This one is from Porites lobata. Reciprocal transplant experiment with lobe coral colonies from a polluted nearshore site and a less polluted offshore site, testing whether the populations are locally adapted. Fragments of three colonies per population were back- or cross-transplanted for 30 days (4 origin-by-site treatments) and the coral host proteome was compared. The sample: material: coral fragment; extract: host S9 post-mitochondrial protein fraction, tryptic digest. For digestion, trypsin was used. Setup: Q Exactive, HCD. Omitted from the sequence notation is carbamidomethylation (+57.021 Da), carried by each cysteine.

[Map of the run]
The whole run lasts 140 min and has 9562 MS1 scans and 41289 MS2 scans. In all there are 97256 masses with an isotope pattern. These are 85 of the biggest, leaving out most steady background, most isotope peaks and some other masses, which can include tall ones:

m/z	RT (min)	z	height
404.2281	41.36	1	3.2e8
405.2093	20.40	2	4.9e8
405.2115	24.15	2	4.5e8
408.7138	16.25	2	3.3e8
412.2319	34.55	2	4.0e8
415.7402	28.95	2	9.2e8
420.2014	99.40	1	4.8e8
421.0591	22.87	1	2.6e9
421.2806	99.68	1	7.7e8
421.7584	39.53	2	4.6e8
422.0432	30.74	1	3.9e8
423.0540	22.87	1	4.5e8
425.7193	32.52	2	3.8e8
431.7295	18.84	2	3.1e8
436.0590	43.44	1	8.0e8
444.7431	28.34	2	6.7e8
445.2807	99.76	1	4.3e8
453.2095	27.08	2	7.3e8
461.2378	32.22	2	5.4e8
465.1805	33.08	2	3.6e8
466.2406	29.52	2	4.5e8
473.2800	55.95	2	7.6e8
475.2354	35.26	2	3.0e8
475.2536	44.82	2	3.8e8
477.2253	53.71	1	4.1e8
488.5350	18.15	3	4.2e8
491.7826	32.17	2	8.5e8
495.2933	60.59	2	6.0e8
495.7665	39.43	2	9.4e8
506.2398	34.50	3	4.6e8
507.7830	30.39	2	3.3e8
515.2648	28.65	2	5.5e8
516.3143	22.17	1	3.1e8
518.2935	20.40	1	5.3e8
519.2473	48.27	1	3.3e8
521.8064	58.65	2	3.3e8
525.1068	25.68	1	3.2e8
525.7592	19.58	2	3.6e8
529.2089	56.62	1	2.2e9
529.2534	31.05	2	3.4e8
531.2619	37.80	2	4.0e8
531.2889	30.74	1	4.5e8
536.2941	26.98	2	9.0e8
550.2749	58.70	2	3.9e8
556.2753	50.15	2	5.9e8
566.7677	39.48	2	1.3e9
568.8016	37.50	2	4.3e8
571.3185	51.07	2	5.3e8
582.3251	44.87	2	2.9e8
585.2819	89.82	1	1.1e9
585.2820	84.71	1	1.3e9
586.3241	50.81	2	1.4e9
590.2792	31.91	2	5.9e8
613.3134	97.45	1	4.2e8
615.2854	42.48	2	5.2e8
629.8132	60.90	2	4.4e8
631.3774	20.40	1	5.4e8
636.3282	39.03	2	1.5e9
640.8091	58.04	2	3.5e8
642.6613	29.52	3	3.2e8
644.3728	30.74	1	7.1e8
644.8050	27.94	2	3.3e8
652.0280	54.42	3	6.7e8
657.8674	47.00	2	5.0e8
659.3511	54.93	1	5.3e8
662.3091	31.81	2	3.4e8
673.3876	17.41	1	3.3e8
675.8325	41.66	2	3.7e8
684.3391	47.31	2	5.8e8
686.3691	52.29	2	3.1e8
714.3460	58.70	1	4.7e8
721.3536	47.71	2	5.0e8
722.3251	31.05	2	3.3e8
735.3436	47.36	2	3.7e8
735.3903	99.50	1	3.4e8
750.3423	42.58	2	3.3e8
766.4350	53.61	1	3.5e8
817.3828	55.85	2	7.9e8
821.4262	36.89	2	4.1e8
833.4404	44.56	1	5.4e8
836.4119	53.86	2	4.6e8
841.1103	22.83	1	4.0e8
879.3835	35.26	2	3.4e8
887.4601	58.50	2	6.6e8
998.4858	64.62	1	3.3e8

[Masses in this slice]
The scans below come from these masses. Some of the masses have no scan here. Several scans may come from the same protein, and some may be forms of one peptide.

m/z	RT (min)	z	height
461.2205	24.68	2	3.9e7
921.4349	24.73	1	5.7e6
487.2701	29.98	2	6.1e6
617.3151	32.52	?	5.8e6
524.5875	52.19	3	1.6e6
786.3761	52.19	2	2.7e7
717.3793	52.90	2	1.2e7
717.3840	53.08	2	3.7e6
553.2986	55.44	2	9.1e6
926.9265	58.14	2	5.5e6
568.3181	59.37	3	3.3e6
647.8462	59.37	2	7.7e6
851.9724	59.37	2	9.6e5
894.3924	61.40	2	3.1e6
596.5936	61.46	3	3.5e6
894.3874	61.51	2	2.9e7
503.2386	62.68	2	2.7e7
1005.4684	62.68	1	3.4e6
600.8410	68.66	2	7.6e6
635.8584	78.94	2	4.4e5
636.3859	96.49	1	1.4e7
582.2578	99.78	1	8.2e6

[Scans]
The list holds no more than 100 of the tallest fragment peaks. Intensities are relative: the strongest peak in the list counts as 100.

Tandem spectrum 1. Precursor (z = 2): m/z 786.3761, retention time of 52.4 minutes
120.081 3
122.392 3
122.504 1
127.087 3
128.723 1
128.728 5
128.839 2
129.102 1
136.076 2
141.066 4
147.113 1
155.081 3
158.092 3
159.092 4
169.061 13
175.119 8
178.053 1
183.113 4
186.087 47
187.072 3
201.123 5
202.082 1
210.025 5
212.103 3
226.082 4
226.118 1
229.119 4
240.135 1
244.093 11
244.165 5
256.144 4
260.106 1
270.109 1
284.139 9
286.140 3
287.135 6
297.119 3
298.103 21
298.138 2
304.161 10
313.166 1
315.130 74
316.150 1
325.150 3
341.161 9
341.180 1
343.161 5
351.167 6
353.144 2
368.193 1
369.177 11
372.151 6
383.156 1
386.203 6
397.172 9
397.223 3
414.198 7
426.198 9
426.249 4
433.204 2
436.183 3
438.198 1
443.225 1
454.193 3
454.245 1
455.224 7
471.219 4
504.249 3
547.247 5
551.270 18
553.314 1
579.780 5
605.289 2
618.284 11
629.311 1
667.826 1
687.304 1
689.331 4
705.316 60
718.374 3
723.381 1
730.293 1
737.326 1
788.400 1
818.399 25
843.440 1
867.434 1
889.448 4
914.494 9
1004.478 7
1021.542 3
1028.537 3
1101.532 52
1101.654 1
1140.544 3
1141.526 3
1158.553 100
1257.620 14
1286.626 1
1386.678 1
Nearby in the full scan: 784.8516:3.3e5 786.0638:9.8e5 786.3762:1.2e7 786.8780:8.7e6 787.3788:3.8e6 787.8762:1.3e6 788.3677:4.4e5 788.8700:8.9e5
Matched peaks: 127.087 is int. GP-CO, 155.081 is int. GP, 158.092 is a2+, 159.092 is immonium W, 169.061 is b2-NH3+, 175.119 is y1+, 183.113 is int. IS-H2O, 186.087 is b2+, 201.123 is int. IS, 226.082 is int. NE-H2O, 229.119 is int. EV, 244.093 is int. NE, 256.144 is int. PW-CO, 284.139 is int. PW, 286.140 is int. EVG, 287.135 is a3+, 297.119 is b3-H2O+, 298.103 is b3-NH3+, 304.161 is y2+, 315.130 is b3+, 325.150 is int. NEV-H2O, 341.161 is int. GPW, 343.161 is int. NEV, 386.203 is a4+, 397.172 is b4-NH3+, 397.223 is int. PWI, 414.198 is b4+, 433.204 is y3+, 443.225 is a5+, 454.193 is b5-NH3+, 454.245 is int. GPWI, 471.219 is b5+, 547.247 is y4+, 551.270 is y9++, 579.780 is y10++, 618.284 is y5+, 629.311 is y11++, 687.304 is y6-H2O+, 705.316 is y6+, 737.326 is b7-NH3+, 818.399 is y7+, 867.434 is b8+, 1004.478 is y8+, 1101.532 is y9+, 1140.544 is y10-H2O+, 1141.526 is y10-NH3+, 1158.553 is y10+, 1257.620 is y11+
Proposed peptide: ANEVGPWISANEER (99%)

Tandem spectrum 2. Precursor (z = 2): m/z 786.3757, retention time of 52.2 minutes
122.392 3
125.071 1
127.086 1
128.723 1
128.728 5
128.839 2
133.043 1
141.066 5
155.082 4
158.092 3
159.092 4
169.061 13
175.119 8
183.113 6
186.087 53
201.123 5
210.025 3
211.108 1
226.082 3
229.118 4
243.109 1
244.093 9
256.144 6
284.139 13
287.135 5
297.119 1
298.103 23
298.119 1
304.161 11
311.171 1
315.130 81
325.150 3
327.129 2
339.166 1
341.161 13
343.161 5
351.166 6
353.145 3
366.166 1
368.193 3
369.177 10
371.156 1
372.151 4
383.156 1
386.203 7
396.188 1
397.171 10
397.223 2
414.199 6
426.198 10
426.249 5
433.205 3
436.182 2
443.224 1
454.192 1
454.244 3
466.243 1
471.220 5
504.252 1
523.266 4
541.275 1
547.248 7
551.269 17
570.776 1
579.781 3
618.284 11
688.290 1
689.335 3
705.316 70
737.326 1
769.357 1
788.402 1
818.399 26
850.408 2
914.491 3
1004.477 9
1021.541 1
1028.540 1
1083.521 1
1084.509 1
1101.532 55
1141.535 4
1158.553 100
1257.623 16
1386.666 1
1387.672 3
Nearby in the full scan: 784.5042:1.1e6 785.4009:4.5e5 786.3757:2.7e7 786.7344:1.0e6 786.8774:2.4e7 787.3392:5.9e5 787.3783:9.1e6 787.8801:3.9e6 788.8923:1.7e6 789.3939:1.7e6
The same precursor as scan 1 and at about the same time. Shared peaks include scan 1's y6+, y7+, y8+, y9+, y9++, y10+, y10++ and y11+.
Matched peaks: 127.086 is int. GP-CO, 155.082 is int. GP, 158.092 is a2+, 159.092 is immonium W, 169.061 is b2-NH3+, 175.119 is y1+, 183.113 is int. IS-H2O, 186.087 is b2+, 201.123 is int. IS, 211.108 is int. EV-H2O, 226.082 is int. NE-H2O, 229.118 is int. EV, 244.093 is int. NE, 256.144 is int. PW-CO, 284.139 is int. PW, 287.135 is a3+, 297.119 is b3-H2O+, 298.103 is b3-NH3+, 304.161 is y2+, 315.130 is b3+, 325.150 is int. NEV-H2O, 341.161 is int. GPW, 343.161 is int. NEV, 386.203 is a4+, 396.188 is b4-H2O+, 397.171 is b4-NH3+, 397.223 is int. PWI, 414.199 is b4+, 433.205 is y3+, 443.224 is a5+, 454.192 is b5-NH3+, 454.244 is int. GPWI, 471.220 is b5+, 547.248 is y4+, 551.269 is y9++, 570.776 is y10-H2O++, 579.781 is y10++, 618.284 is y5+, 688.290 is y6-NH3+, 705.316 is y6+, 737.326 is b7-NH3+, 818.399 is y7+, 850.408 is b8-NH3+, 1004.477 is y8+, 1083.521 is y9-H2O+, 1084.509 is y9-NH3+, 1101.532 is y9+, 1141.535 is y10-NH3+, 1158.553 is y10+, 1257.623 is y11+, 1386.666 is y12+
Proposed peptide: ANEVGPWISANEER (98%)

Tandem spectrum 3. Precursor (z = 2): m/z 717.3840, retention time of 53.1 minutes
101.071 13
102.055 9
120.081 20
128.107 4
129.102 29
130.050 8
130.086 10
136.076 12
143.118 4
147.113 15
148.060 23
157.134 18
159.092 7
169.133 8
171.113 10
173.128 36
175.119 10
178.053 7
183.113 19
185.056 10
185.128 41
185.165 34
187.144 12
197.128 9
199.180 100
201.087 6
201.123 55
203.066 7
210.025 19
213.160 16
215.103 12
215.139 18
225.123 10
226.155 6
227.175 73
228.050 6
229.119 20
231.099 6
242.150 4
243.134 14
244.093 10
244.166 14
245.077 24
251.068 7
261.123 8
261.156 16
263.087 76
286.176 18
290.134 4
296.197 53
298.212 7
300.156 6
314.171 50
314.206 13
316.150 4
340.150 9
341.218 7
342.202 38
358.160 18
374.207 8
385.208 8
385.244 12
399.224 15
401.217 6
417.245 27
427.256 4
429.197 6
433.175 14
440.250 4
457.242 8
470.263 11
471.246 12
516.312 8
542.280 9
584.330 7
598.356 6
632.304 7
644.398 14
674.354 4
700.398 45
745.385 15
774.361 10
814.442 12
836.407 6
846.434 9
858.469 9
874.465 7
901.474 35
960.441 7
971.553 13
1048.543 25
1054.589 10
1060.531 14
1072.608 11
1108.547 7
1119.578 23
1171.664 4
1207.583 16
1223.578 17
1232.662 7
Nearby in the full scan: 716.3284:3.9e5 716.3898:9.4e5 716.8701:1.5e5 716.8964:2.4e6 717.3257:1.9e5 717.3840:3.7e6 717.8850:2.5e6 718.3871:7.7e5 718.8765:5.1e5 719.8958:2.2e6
Matched peaks: 102.055 is immonium E, 130.050 is y1-H2O+, 136.076 is immonium Y, 148.060 is y1+, 199.180 is a2+, 227.175 is b2+, 242.150 is int. LAG, 244.093 is int. AGD, 245.077 is y2-H2O+, 263.087 is y2+, 296.197 is int. ITV-H2O, 298.212 is b3+, 314.206 is int. ITV, 316.150 is int. TVD, 374.207 is int. PYI, 470.263 is b5+, 598.356 is b6+, 836.407 is y7+, 858.469 is b8+, 971.553 is b9+, 1054.589 is b10-H2O+, 1072.608 is b10+, 1171.664 is b11+, 1207.583 is y11+
Proposed peptide: ILAGDKPYITVDE (90%)

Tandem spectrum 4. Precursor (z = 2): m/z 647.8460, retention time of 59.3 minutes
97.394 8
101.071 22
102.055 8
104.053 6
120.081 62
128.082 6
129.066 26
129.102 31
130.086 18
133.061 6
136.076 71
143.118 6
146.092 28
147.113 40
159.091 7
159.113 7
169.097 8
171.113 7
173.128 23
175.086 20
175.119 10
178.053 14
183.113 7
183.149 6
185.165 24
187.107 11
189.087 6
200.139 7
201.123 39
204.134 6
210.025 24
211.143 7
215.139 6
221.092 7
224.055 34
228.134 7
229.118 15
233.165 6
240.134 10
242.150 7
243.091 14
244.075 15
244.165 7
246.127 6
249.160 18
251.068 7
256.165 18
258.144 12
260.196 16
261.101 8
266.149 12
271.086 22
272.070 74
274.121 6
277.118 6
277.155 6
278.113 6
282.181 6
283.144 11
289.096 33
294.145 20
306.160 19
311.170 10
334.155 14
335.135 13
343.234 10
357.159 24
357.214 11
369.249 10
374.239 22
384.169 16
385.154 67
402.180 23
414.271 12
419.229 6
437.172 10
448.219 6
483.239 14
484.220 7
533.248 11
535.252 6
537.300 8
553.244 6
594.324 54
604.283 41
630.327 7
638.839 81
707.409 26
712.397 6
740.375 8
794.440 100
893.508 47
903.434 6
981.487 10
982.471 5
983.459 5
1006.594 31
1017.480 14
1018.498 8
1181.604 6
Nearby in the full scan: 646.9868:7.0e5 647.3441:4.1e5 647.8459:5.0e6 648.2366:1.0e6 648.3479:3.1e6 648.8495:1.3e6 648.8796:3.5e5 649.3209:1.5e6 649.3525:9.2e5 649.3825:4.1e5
Matched peaks: 101.071 is a1+, 129.102 is y1-H2O+, 130.086 is y1-NH3+, 136.076 is immonium Y, 143.118 is int. LG-CO, 147.113 is y1+, 159.113 is int. VS-CO, 169.097 is int. VS-H2O, 171.113 is int. LG, 173.128 is int. SL-CO, 183.113 is int. SL-H2O, 187.107 is int. VS, 200.139 is int. NL-CO, 201.123 is int. SL, 221.092 is int. GY, 228.134 is int. NL, 240.134 is int. SLG-H2O, 246.127 is int. CL-CO, 258.144 is int. SLG, 260.196 is y2+, 261.101 is a2+, 271.086 is b2-H2O+, 272.070 is b2-NH3+, 274.121 is int. CL, 278.113 is int. YN, 289.096 is b2+, 335.135 is int. GYN, 357.214 is y3-NH3+, 374.239 is y3+, 384.169 is b3-H2O+, 385.154 is b3-NH3+, 402.180 is b3+, 448.219 is int. LGYN, 483.239 is b4-H2O+, 484.220 is b4-NH3+, 537.300 is y4+, 594.324 is y5+, 638.839 is parent-H2O++, 707.409 is y6+, 740.375 is b7-H2O+, 794.440 is y7+, 893.508 is y8+, 903.434 is b8-H2O+, 1006.594 is y9+, 1017.480 is b9-H2O+
Proposed peptide: QCLVSLGYNLK (99%)

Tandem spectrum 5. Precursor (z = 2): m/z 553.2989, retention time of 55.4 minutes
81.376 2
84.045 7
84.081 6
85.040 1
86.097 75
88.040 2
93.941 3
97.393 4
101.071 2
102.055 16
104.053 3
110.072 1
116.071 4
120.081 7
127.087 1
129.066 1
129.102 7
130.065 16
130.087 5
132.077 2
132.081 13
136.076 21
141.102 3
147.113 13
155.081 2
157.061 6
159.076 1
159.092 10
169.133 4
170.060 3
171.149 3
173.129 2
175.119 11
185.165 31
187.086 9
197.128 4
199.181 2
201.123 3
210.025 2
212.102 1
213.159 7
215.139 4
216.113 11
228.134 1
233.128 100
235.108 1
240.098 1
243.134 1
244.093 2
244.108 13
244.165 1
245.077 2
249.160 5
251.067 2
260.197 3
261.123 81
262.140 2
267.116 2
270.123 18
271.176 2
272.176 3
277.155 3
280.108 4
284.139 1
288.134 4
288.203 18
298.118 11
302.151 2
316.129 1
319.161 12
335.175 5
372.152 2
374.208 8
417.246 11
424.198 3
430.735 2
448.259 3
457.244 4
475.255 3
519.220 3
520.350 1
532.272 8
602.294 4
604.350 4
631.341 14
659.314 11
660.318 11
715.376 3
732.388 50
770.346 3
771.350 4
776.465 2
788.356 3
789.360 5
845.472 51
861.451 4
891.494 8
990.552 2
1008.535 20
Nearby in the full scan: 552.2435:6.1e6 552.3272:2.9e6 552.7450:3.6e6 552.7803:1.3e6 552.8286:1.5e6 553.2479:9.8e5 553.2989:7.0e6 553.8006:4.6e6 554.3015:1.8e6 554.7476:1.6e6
Matched peaks: 84.045 is immonium E-H2O, 86.097 is immonium L/I, 88.040 is immonium D, 102.055 is immonium E, 136.076 is immonium Y, 173.129 is int. TV-CO, 175.119 is y1+, 197.128 is int. IT-H2O, 201.123 is int. TV, 215.139 is int. IT, 233.128 is a2+, 243.134 is int. EL, 245.077 is int. DE, 249.160 is int. YI-CO, 261.123 is b2+, 271.176 is y2-NH3+, 277.155 is int. YI, 288.203 is y2+, 374.208 is b3+, 417.246 is y3+, 457.244 is b4-H2O+, 475.255 is b4+, 532.272 is y4+, 631.341 is y5+, 732.388 is y6+, 845.472 is y7+, 1008.535 is y8+
Proposed peptide: PYITVDELR (99%)

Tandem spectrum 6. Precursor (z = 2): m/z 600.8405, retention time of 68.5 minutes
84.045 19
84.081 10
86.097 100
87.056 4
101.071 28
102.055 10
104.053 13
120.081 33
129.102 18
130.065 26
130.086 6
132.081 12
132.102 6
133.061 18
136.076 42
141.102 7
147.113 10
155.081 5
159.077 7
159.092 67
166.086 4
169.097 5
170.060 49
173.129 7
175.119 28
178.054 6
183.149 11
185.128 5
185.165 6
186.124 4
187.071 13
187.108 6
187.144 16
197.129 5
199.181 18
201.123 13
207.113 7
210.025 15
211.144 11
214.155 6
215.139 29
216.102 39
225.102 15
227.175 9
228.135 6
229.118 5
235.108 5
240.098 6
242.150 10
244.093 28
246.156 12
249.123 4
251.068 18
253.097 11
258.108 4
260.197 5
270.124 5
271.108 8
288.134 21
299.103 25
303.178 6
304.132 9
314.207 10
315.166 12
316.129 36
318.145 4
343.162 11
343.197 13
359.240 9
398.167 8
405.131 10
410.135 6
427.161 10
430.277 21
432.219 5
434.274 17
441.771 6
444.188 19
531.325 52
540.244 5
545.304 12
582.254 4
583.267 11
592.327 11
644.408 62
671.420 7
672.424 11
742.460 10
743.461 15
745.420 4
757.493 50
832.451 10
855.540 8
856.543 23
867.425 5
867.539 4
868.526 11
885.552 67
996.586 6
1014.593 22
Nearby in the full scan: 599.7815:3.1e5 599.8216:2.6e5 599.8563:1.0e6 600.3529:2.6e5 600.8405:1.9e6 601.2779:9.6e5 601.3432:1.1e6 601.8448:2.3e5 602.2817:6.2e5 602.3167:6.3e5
Matched peaks: 84.045 is immonium E-H2O, 86.097 is immonium L/I, 101.071 is immonium Q, 102.055 is immonium E, 159.092 is immonium W, 175.119 is y1+, 185.128 is int. AI, 187.144 is int. LT-CO, 197.129 is int. LT-H2O, 199.181 is int. LL-CO, 214.155 is int. QL-CO, 215.139 is int. LT, 227.175 is int. LL, 240.098 is int. EQ-H2O, 242.150 is int. QL, 246.156 is y2+, 258.108 is int. EQ, 288.134 is a2+, 316.129 is b2+, 359.240 is y3+, 427.161 is b3-NH3+, 430.277 is y4+, 434.274 is y8-H2O++, 444.188 is b3+, 531.325 is y5+, 540.244 is b4-NH3+, 592.327 is parent-NH3++, 644.408 is y6+, 757.493 is y7+, 867.539 is y8-H2O+, 868.526 is y8-NH3+, 885.552 is y8+, 996.586 is y9-H2O+, 1014.593 is y9+
Proposed peptide: WEQLLTAIAR (99%)
Probable second peptide in the scan: DAGVIAGLNVLR [z=2] - 187.071 is b2+, 244.093 is b3+, 343.162 is b4+, 671.420 is y6+, 742.460 is y7+, 855.540 is y8+

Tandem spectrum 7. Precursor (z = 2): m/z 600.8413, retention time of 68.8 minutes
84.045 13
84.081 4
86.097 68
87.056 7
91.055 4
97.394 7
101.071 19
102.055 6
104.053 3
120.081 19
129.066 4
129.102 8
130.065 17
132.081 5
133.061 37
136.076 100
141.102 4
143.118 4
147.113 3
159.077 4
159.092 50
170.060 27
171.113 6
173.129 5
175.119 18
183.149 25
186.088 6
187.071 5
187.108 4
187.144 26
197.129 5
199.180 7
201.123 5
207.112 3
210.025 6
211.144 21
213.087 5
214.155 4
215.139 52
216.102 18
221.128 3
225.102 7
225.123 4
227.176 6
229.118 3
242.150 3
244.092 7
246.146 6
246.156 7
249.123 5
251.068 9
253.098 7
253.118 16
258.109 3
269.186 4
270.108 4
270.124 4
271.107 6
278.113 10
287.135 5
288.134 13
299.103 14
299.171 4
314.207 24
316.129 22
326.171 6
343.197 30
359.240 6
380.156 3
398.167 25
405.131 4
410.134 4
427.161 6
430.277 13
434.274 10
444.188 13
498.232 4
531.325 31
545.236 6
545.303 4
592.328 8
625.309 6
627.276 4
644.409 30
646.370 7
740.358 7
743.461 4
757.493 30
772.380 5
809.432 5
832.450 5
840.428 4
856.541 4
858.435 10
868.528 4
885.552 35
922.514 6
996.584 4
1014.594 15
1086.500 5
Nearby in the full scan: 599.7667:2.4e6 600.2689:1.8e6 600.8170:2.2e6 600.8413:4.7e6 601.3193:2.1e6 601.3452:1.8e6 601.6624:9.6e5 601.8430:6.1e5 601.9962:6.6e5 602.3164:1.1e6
Same precursor as scan 6 and at about the same time. Recurring here: scan 6's y2+, y3+, y4+, y5+, y6+, y7+, y8+ and y9+.
Matched peaks: 84.045 is immonium E-H2O, 86.097 is immonium L/I, 101.071 is immonium Q, 102.055 is immonium E, 159.092 is immonium W, 175.119 is y1+, 246.156 is y2+, 288.134 is a2+, 316.129 is b2+, 359.240 is y3+, 427.161 is b3-NH3+, 430.277 is y4+, 434.274 is y8-H2O++, 444.188 is b3+, 531.325 is y5+, 592.328 is parent-NH3++, 644.409 is y6+, 757.493 is y7+, 868.528 is y8-NH3+, 885.552 is y8+, 996.584 is y9-H2O+, 1014.594 is y9+
Proposed peptide: WEQLLTAIAR (99%)

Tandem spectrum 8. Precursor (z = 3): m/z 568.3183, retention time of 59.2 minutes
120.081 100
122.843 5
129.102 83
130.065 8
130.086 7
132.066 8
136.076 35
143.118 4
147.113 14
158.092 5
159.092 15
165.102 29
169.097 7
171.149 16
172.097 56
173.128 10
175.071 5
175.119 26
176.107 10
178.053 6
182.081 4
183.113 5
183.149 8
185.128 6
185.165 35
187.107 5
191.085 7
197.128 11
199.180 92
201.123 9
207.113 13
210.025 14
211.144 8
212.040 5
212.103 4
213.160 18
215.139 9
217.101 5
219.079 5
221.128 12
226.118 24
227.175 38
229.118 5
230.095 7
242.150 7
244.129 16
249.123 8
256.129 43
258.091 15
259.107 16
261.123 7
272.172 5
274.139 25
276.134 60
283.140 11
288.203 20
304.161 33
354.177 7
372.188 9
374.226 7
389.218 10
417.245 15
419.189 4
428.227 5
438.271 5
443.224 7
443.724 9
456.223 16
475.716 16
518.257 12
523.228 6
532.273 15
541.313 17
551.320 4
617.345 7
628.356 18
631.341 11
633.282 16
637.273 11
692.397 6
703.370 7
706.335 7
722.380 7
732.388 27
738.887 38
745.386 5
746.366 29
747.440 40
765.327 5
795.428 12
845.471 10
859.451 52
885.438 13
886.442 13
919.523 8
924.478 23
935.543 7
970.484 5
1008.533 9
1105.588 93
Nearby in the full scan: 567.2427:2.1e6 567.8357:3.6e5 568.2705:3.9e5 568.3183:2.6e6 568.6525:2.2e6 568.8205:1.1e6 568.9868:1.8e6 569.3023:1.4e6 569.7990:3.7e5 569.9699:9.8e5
Relative to scan 3, the neutral mass is about 269.18 Da heavier. Shared peaks include scan 3's b2+. Shifted by that mass: that scan's y1+ to 417.245 (y3+ here), y2+ to 532.273 (y4+ here), y7+ to 1105.588 (y9+ here).
Matched peaks: 136.076 is immonium Y, 158.092 is y1-NH3+, 175.119 is y1+, 199.180 is a2+, 227.175 is b2+, 242.150 is int. LAG, 288.203 is y2+, 372.188 is int. AGDK, 389.218 is int. KPY, 417.245 is y3+, 532.273 is y4+, 617.345 is y10++, 631.341 is y5+, 703.370 is y12++, 732.388 is y6+, 738.887 is y13++, 795.428 is y14++, 845.471 is y7+, 1008.533 is y8+, 1105.588 is y9+
Proposed peptide: ILAGDKPYITVDELR (99%)

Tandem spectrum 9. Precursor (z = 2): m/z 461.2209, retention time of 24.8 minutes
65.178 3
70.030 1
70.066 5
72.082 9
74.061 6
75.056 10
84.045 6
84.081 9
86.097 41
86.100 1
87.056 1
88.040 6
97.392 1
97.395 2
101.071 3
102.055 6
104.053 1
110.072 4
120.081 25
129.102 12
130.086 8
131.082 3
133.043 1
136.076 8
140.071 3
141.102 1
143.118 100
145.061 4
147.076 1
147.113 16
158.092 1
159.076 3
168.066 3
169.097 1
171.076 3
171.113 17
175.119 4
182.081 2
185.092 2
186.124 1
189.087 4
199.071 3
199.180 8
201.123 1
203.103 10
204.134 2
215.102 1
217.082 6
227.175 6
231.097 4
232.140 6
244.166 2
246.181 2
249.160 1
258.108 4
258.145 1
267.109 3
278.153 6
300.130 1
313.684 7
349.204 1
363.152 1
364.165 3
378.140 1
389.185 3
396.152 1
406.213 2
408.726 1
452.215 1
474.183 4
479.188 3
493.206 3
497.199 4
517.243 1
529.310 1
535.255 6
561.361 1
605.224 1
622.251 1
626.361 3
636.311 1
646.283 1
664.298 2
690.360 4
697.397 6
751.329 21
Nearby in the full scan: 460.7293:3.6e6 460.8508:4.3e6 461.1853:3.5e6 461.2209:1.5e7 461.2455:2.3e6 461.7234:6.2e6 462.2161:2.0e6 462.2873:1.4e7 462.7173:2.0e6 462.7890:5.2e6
Matched peaks: 84.045 is immonium E-H2O, 84.081 is immonium K-NH3, 86.097 is immonium L/I, 101.071 is immonium Q, 102.055 is immonium E, 104.053 is immonium M, 129.102 is y1-H2O+, 130.086 is y1-NH3+, 143.118 is a2+, 147.113 is y1+, 171.113 is b2+, 189.087 is int. SE-CO, 199.071 is int. SE-H2O, 201.123 is int. IS, 217.082 is int. SE, 258.108 is int. EQ, 258.145 is b3+, 278.153 is y2+, 389.185 is y3-NH3+, 406.213 is y3+, 452.215 is parent-H2O++, 474.183 is int. SEEQ, 517.243 is y4-H2O+, 535.255 is y4+, 646.283 is y5-H2O+, 664.298 is y5+, 751.329 is y6+
Proposed peptide: GISEEQMK (99%)

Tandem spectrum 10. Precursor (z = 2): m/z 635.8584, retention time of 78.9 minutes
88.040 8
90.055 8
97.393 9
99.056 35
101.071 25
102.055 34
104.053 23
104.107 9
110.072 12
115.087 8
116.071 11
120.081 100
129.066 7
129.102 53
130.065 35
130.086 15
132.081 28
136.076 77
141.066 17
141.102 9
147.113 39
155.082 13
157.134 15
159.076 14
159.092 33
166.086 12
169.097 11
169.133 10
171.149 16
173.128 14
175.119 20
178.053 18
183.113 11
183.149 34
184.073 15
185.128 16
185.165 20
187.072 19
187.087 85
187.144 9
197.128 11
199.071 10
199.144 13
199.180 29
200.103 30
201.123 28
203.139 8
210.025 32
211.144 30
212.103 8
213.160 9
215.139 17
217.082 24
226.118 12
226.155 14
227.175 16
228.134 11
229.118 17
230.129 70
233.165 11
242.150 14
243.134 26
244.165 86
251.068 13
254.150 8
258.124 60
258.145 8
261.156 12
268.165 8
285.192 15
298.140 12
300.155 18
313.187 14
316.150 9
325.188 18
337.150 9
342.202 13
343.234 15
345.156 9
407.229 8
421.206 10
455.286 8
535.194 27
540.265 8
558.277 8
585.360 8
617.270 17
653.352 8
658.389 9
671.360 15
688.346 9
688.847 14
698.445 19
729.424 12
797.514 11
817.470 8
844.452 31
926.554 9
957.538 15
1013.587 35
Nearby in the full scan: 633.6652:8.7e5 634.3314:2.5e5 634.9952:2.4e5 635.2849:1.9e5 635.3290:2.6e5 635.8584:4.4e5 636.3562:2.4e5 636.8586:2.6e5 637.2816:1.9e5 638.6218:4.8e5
Matched peaks: 102.055 is immonium E, 129.102 is y1-H2O+, 130.086 is y1-NH3+, 147.113 is y1+, 159.092 is immonium W, 226.155 is y2-H2O+, 230.129 is a2+, 244.165 is y2+, 258.124 is b2+, 298.140 is int. SEV-H2O, 316.150 is int. SEV, 342.202 is int. EVL, 343.234 is y3+, 345.156 is b3+, 455.286 is int. VLEL, 585.360 is y5+, 698.445 is y6+, 797.514 is y7+, 926.554 is y8+, 1013.587 is y9+
Proposed peptide: AWSEVLELVPK (99%)

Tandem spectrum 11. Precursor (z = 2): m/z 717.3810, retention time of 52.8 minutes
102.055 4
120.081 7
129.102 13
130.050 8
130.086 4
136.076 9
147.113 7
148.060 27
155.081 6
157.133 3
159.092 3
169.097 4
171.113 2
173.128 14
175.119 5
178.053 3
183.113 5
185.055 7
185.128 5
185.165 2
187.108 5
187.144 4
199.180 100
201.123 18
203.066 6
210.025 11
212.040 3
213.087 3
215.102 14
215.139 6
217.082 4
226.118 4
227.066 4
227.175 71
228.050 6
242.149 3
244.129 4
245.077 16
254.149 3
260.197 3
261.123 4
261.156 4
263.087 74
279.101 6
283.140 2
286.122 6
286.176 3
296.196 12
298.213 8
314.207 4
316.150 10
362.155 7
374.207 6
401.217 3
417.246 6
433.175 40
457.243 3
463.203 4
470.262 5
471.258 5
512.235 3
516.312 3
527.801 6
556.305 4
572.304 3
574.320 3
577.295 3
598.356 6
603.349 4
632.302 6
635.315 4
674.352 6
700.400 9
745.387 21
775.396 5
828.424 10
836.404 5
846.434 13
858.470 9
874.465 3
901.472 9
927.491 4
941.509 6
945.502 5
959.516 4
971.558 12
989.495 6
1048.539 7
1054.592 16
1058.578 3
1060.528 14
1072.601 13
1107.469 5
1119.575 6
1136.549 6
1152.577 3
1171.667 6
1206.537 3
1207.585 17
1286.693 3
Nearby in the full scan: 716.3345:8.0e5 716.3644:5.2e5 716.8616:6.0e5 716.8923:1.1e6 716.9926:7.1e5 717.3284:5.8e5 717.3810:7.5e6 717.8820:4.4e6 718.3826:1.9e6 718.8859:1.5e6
The same precursor as scan 3 and at about the same time. Recurring here: that scan's b8+, b9+, b10+, b11+, y1+, y2+, y7+ and y11+.
Matched peaks: 102.055 is immonium E, 130.050 is y1-H2O+, 136.076 is immonium Y, 148.060 is y1+, 157.133 is int. LA-CO, 173.128 is int. TV-CO, 183.113 is int. TV-H2O, 185.128 is int. LA, 187.108 is int. VD-CO, 187.144 is int. IT-CO, 199.180 is a2+, 201.123 is int. TV, 215.102 is int. VD, 215.139 is int. IT, 227.175 is b2+, 242.149 is int. LAG, 244.129 is int. DK, 245.077 is y2-H2O+, 261.123 is int. PY, 263.087 is y2+, 296.196 is int. ITV-H2O, 298.213 is b3+, 314.207 is int. ITV, 316.150 is int. TVD, 362.155 is y3+, 374.207 is int. PYI, 463.203 is y4+, 470.262 is b5+, 527.801 is b10-H2O++, 574.320 is int. PYITV, 598.356 is b6+, 836.404 is y7+, 858.470 is b8+, 971.558 is b9+, 1054.592 is b10-H2O+, 1072.601 is b10+, 1136.549 is y10+, 1171.667 is b11+, 1207.585 is y11+, 1286.693 is b12+
Proposed peptide: ILAGDKPYITVDE (99%)

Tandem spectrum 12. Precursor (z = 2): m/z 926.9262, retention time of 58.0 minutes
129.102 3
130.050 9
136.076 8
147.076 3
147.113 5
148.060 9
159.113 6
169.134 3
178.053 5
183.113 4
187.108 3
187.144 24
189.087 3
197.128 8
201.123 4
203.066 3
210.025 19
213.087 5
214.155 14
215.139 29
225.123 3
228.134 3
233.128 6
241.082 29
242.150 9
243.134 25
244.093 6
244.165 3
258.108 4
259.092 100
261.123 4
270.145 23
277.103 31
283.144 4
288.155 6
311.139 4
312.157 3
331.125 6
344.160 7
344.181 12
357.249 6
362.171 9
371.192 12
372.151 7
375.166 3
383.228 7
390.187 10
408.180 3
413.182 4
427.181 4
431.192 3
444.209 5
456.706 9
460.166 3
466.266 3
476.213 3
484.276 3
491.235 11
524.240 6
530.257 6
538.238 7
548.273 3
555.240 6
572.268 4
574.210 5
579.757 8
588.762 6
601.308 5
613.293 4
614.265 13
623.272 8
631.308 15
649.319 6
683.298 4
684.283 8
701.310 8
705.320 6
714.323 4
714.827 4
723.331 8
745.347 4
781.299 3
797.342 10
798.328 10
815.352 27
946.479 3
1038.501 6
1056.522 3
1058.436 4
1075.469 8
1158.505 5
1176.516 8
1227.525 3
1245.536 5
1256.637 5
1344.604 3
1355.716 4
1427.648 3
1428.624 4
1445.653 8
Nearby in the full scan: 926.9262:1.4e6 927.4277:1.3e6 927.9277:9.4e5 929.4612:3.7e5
Matched peaks: 130.050 is y1-H2O+, 136.076 is immonium Y, 148.060 is y1+, 159.113 is int. SV-CO, 183.113 is int. IS-H2O, 187.108 is int. SV, 187.144 is int. TI-CO, 189.087 is int. TS, 197.128 is int. TI-H2O, 201.123 is int. IS, 203.066 is int. SD, 214.155 is a2+, 215.139 is int. TI, 225.123 is b2-NH3+, 233.128 is int. PY-CO, 242.150 is b2+, 243.134 is int. IE, 244.093 is int. DQ, 258.108 is int. QE, 259.092 is y2-H2O+, 261.123 is int. PY, 270.145 is int. TSV-H2O, 277.103 is y2+, 288.155 is int. TSV, 312.157 is b3-NH3+, 331.125 is int. SDQ, 344.160 is int. PYT-H2O, 344.181 is int. TIE, 362.171 is int. PYT, 372.151 is int. QEN, 375.166 is int. NPY, 390.187 is y3+, 427.181 is b4-NH3+, 444.209 is b4+, 460.166 is int. SDQE, 476.213 is int. NPYT, 491.235 is y4+, 548.273 is int. PYTSV, 555.240 is b5-NH3+, 572.268 is b5+, 649.319 is int. PYTSVT, 683.298 is b6-H2O+, 684.283 is b6-NH3+, 701.310 is b6+, 797.342 is b7-H2O+, 798.328 is b7-NH3+, 815.352 is b7+, 1038.501 is y9+, 1058.436 is b9-NH3+, 1075.469 is b9+, 1158.505 is b10-H2O+, 1176.516 is b10+, 1245.536 is b11-H2O+, 1344.604 is b12-H2O+, 1445.653 is b13-H2O+
Proposed peptide: QISDQENPYTSVTIEE (99%)

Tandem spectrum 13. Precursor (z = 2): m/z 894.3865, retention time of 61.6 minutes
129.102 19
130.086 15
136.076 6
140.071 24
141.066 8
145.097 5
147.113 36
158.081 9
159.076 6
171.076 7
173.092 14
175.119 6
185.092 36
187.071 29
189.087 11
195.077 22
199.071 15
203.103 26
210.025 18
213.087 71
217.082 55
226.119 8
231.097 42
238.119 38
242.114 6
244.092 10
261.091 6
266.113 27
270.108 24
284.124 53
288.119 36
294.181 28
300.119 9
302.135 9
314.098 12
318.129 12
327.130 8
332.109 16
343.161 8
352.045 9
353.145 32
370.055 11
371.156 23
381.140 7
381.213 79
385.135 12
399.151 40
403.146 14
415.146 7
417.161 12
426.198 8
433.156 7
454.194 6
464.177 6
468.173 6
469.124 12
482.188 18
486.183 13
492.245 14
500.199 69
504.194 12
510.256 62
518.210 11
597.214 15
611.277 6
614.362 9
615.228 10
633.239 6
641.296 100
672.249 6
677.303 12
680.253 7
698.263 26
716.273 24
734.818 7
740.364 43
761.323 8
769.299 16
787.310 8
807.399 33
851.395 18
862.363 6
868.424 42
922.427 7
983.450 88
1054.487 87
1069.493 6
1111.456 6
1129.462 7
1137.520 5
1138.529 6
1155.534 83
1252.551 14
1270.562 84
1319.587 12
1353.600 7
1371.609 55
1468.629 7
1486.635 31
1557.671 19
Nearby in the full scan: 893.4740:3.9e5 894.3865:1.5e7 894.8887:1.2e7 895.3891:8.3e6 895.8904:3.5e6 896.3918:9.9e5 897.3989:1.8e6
Matched peaks: 129.102 is y1-H2O+, 130.086 is y1-NH3+, 145.097 is int. TA-CO, 147.113 is y1+, 159.076 is int. AD-CO, 173.092 is int. TA, 187.071 is int. AD, 189.087 is int. DT-CO, 199.071 is int. DT-H2O, 203.103 is a2+, 213.087 is b2-H2O+, 217.082 is int. DT, 231.097 is b2+, 244.092 is int. DQ, 261.091 is int. ME, 270.108 is int. TAD-H2O, 284.124 is b3-H2O+, 288.119 is int. TAD, 294.181 is y2+, 300.119 is int. TDT-H2O, 302.135 is b3+, 314.098 is int. DTD-H2O, 318.129 is int. TDT, 332.109 is int. DTD, 343.161 is int. DQV, 381.213 is y3+, 399.151 is b4-H2O+, 403.146 is int. ADTD, 417.161 is b4+, 433.156 is int. DTDT, 492.245 is y4-H2O+, 500.199 is b5-H2O+, 510.256 is y4+, 518.210 is b5+, 615.228 is b6-H2O+, 633.239 is b6+, 641.296 is y5+, 677.303 is y12-H2O++, 716.273 is b7-H2O+, 734.818 is y13-H2O++, 740.364 is y6+, 787.310 is b8-H2O+, 851.395 is y7-NH3+, 868.424 is y7+, 983.450 is y8+, 1054.487 is y9+, 1129.462 is b11-H2O+, 1137.520 is y10-H2O+, 1138.529 is y10-H2O+ isotope, 1155.534 is y10+, 1252.551 is y11-H2O+, 1270.562 is y11+, 1353.600 is y12-H2O+, 1371.609 is y12+, 1468.629 is y13-H2O+, 1486.635 is y13+, 1557.671 is y14+
Proposed peptide: ETADTDTADQVMESFK (99%)

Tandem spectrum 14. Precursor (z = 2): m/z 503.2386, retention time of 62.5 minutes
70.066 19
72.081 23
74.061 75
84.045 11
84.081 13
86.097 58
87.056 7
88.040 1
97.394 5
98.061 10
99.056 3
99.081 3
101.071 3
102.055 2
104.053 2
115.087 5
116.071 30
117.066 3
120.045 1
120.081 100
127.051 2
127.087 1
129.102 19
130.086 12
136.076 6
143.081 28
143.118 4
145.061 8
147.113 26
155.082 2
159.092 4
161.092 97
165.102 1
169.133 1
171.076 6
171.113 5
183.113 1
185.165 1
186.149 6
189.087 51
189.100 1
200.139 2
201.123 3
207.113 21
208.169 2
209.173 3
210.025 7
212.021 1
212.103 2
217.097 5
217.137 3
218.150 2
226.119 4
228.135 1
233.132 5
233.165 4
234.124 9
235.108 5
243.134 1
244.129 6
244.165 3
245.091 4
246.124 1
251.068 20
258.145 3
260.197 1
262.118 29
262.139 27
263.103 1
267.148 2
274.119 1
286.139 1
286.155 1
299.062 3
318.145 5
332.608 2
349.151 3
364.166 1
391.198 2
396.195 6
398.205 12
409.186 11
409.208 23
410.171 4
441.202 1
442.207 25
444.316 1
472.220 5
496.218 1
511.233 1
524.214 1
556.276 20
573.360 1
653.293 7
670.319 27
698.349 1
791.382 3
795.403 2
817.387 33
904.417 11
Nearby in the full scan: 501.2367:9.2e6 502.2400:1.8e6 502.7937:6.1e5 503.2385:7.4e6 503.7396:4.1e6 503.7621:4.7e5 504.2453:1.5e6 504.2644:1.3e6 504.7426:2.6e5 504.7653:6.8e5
Matched peaks: 74.061 is a1+, 84.081 is immonium K-NH3, 87.056 is immonium N, 88.040 is immonium D, 120.081 is immonium F, 129.102 is y1-H2O+, 130.086 is y1-NH3+, 147.113 is y1+, 161.092 is a2+, 171.076 is b2-H2O+, 189.087 is b2+, 207.113 is int. SF-CO, 217.097 is int. SF-H2O, 234.124 is int. FN-CO, 235.108 is int. SF, 244.129 is y2-H2O+, 262.118 is int. FN, 262.139 is y2+, 263.103 is int. FD, 318.145 is b3-H2O+, 349.151 is int. SFN, 391.198 is y3-H2O+, 409.186 is int. FNF, 409.208 is y3+, 410.171 is int. FFD, 496.218 is int. SFNF, 524.214 is int. NFFD, 556.276 is y4+, 653.293 is y5-NH3+, 670.319 is y5+, 817.387 is y6+, 904.417 is y7+
Proposed peptide: TSFNFFDK (99%)

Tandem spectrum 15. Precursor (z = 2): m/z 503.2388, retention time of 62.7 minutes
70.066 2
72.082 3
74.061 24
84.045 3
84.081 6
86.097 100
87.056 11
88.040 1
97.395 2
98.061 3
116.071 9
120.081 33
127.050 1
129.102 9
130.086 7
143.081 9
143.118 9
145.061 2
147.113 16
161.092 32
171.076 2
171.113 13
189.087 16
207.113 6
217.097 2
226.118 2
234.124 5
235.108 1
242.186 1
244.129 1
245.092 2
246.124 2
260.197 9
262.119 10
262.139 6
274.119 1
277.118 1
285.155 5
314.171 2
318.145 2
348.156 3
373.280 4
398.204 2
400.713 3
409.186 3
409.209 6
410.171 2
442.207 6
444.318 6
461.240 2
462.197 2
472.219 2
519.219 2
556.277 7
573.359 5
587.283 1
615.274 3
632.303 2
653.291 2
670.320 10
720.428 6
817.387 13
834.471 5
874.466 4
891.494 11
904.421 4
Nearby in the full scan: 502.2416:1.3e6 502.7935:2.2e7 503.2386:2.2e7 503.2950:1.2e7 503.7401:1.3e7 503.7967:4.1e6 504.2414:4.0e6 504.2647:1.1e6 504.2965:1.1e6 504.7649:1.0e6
Same precursor as scan 14 and at about the same time. Shared peaks include that scan's b2+, y1+, y2+, y3+, y4+, y5+, y6+ and y7+.
Matched peaks: 74.061 is a1+, 84.081 is immonium K-NH3, 87.056 is immonium N, 88.040 is immonium D, 120.081 is immonium F, 129.102 is y1-H2O+, 130.086 is y1-NH3+, 147.113 is y1+, 161.092 is a2+, 171.076 is b2-H2O+, 189.087 is b2+, 244.129 is y2-H2O+, 262.139 is y2+, 318.145 is b3-H2O+, 409.186 is int. FNF, 409.209 is y3+, 410.171 is int. FFD, 556.277 is y4+, 653.291 is y5-NH3+, 670.320 is y5+, 817.387 is y6+, 904.421 is y7+
Proposed peptide: TSFNFFDK (99%)

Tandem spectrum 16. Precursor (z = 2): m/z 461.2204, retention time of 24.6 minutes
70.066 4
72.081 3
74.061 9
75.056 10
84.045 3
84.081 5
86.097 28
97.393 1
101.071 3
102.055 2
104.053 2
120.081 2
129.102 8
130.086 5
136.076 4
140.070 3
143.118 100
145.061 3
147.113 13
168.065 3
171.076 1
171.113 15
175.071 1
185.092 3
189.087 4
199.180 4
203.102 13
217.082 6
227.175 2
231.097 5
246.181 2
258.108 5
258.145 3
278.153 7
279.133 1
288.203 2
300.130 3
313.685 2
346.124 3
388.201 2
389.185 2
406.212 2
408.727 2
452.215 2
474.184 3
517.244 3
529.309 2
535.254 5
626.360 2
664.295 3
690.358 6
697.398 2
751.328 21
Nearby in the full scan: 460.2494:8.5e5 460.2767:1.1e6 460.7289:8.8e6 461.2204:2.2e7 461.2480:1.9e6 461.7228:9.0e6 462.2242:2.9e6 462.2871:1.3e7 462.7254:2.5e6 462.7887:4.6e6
The same precursor as scan 9 and at about the same time. Recurring here: that scan's b2+, b3+, y1+, y2+, y3+, y4+, y5+ and y6+.
Matched peaks: 84.045 is immonium E-H2O, 84.081 is immonium K-NH3, 86.097 is immonium L/I, 101.071 is immonium Q, 102.055 is immonium E, 104.053 is immonium M, 129.102 is y1-H2O+, 130.086 is y1-NH3+, 143.118 is a2+, 147.113 is y1+, 171.113 is b2+, 189.087 is int. SE-CO, 217.082 is int. SE, 258.108 is int. EQ, 258.145 is b3+, 278.153 is y2+, 346.124 is int. SEE, 388.201 is y3-H2O+, 389.185 is y3-NH3+, 406.212 is y3+, 452.215 is parent-H2O++, 474.184 is int. SEEQ, 517.244 is y4-H2O+, 535.254 is y4+, 664.295 is y5+, 751.328 is y6+
Proposed peptide: GISEEQMK (99%)

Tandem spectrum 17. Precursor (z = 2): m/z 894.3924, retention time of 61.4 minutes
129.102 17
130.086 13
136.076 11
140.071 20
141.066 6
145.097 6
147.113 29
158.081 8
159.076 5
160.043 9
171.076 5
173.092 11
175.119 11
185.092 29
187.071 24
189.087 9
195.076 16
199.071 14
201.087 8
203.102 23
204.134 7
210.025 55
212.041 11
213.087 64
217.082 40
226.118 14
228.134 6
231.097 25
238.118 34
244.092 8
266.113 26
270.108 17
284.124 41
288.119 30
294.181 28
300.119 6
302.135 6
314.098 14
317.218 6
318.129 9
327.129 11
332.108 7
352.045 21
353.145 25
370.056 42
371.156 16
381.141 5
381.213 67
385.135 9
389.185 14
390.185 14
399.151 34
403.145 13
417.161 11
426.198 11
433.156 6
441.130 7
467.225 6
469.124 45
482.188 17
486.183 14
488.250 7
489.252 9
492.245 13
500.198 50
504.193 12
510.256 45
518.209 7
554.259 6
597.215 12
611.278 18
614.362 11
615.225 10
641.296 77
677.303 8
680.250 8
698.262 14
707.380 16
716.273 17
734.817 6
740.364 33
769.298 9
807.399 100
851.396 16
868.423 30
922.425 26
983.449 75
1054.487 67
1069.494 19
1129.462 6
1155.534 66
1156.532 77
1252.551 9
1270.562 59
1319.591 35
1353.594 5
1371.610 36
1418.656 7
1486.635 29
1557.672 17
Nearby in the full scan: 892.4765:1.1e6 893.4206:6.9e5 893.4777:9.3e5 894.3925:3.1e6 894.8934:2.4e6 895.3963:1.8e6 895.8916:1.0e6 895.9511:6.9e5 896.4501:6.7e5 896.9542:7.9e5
Same precursor as scan 13 and at about the same time. The peaks in common include scan 13's y7+, y8+, y9+, y10+, y11+, y12+, y13+ and y14+.
Matched peaks: 129.102 is y1-H2O+, 130.086 is y1-NH3+, 145.097 is int. TA-CO, 147.113 is y1+, 159.076 is int. AD-CO, 173.092 is int. TA, 187.071 is int. AD, 189.087 is int. DT-CO, 199.071 is int. DT-H2O, 203.102 is a2+, 213.087 is b2-H2O+, 217.082 is int. DT, 228.134 is int. QV, 231.097 is b2+, 244.092 is int. DQ, 270.108 is int. TAD-H2O, 284.124 is b3-H2O+, 288.119 is int. TAD, 294.181 is y2+, 300.119 is int. TDT-H2O, 302.135 is b3+, 314.098 is int. DTD-H2O, 318.129 is int. TDT, 332.108 is int. DTD, 381.213 is y3+, 399.151 is b4-H2O+, 403.145 is int. ADTD, 417.161 is b4+, 433.156 is int. DTDT, 492.245 is y4-H2O+, 500.198 is b5-H2O+, 510.256 is y4+, 518.209 is b5+, 615.225 is b6-H2O+, 641.296 is y5+, 677.303 is y12-H2O++, 716.273 is b7-H2O+, 734.817 is y13-H2O++, 740.364 is y6+, 851.396 is y7-NH3+, 868.423 is y7+, 983.449 is y8+, 1054.487 is y9+, 1129.462 is b11-H2O+, 1155.534 is y10+, 1156.532 is y10+ isotope, 1252.551 is y11-H2O+, 1270.562 is y11+, 1353.594 is y12-H2O+, 1371.610 is y12+, 1486.635 is y13+, 1557.672 is y14+
Proposed peptide: ETADTDTADQVMESFK (90%)

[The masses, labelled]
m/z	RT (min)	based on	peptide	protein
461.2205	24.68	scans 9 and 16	GISEEQMK	Alpha-actinin (A0ABN8PTB9)
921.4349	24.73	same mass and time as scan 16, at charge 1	GISEEQMK	Alpha-actinin (A0ABN8PTB9)
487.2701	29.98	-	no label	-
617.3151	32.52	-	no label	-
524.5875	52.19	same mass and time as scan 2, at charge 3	ANEVGPWISANEER	Alpha-actinin (A0ABN8PTB9)
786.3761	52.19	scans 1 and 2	ANEVGPWISANEER	Alpha-actinin (A0ABN8PTB9)
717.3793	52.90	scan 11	ILAGDKPYITVDE	Alpha-actinin (A0ABN8PTB9)
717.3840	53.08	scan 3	ILAGDKPYITVDE	Alpha-actinin (A0ABN8PTB9)
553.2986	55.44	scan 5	PYITVDELR	Alpha-actinin (A0ABN8PTB9)
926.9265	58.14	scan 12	QISDQENPYTSVTIEE	Alpha-actinin (A0ABN8PTB9)
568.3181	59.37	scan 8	ILAGDKPYITVDELR	Alpha-actinin (A0ABN8PTB9)
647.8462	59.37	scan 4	QCLVSLGYNLK	Alpha-actinin (A0ABN8PTB9)
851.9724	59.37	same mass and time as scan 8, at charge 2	ILAGDKPYITVDELR	Alpha-actinin (A0ABN8PTB9)
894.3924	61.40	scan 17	ETADTDTADQVMESFK	Alpha-actinin (A0ABN8PTB9)
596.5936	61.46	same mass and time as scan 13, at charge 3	ETADTDTADQVMESFK	Alpha-actinin (A0ABN8PTB9)
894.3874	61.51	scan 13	ETADTDTADQVMESFK	Alpha-actinin (A0ABN8PTB9)
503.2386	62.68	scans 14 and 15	TSFNFFDK	Alpha-actinin (A0ABN8PTB9)
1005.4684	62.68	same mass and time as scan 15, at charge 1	TSFNFFDK	Alpha-actinin (A0ABN8PTB9)
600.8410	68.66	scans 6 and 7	WEQLLTAIAR	Alpha-actinin (A0ABN8PTB9)
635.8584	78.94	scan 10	AWSEVLELVPK	Alpha-actinin (A0ABN8PTB9)
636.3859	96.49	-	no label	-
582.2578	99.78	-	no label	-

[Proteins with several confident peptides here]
- Scans 1, 2, 3, 4, 5, 6, 7, 8, 9, 10, 11, 12, 13, 14, 15, 16 and 17: 11 peptides of Alpha-actinin (PLOB_00047588, A0ABN8PTB9). These scans cover residues 574-589, 593-603, 629-642, 707-716, 732-739, 743-750, 763-773 and 809-839 of its 882 residues.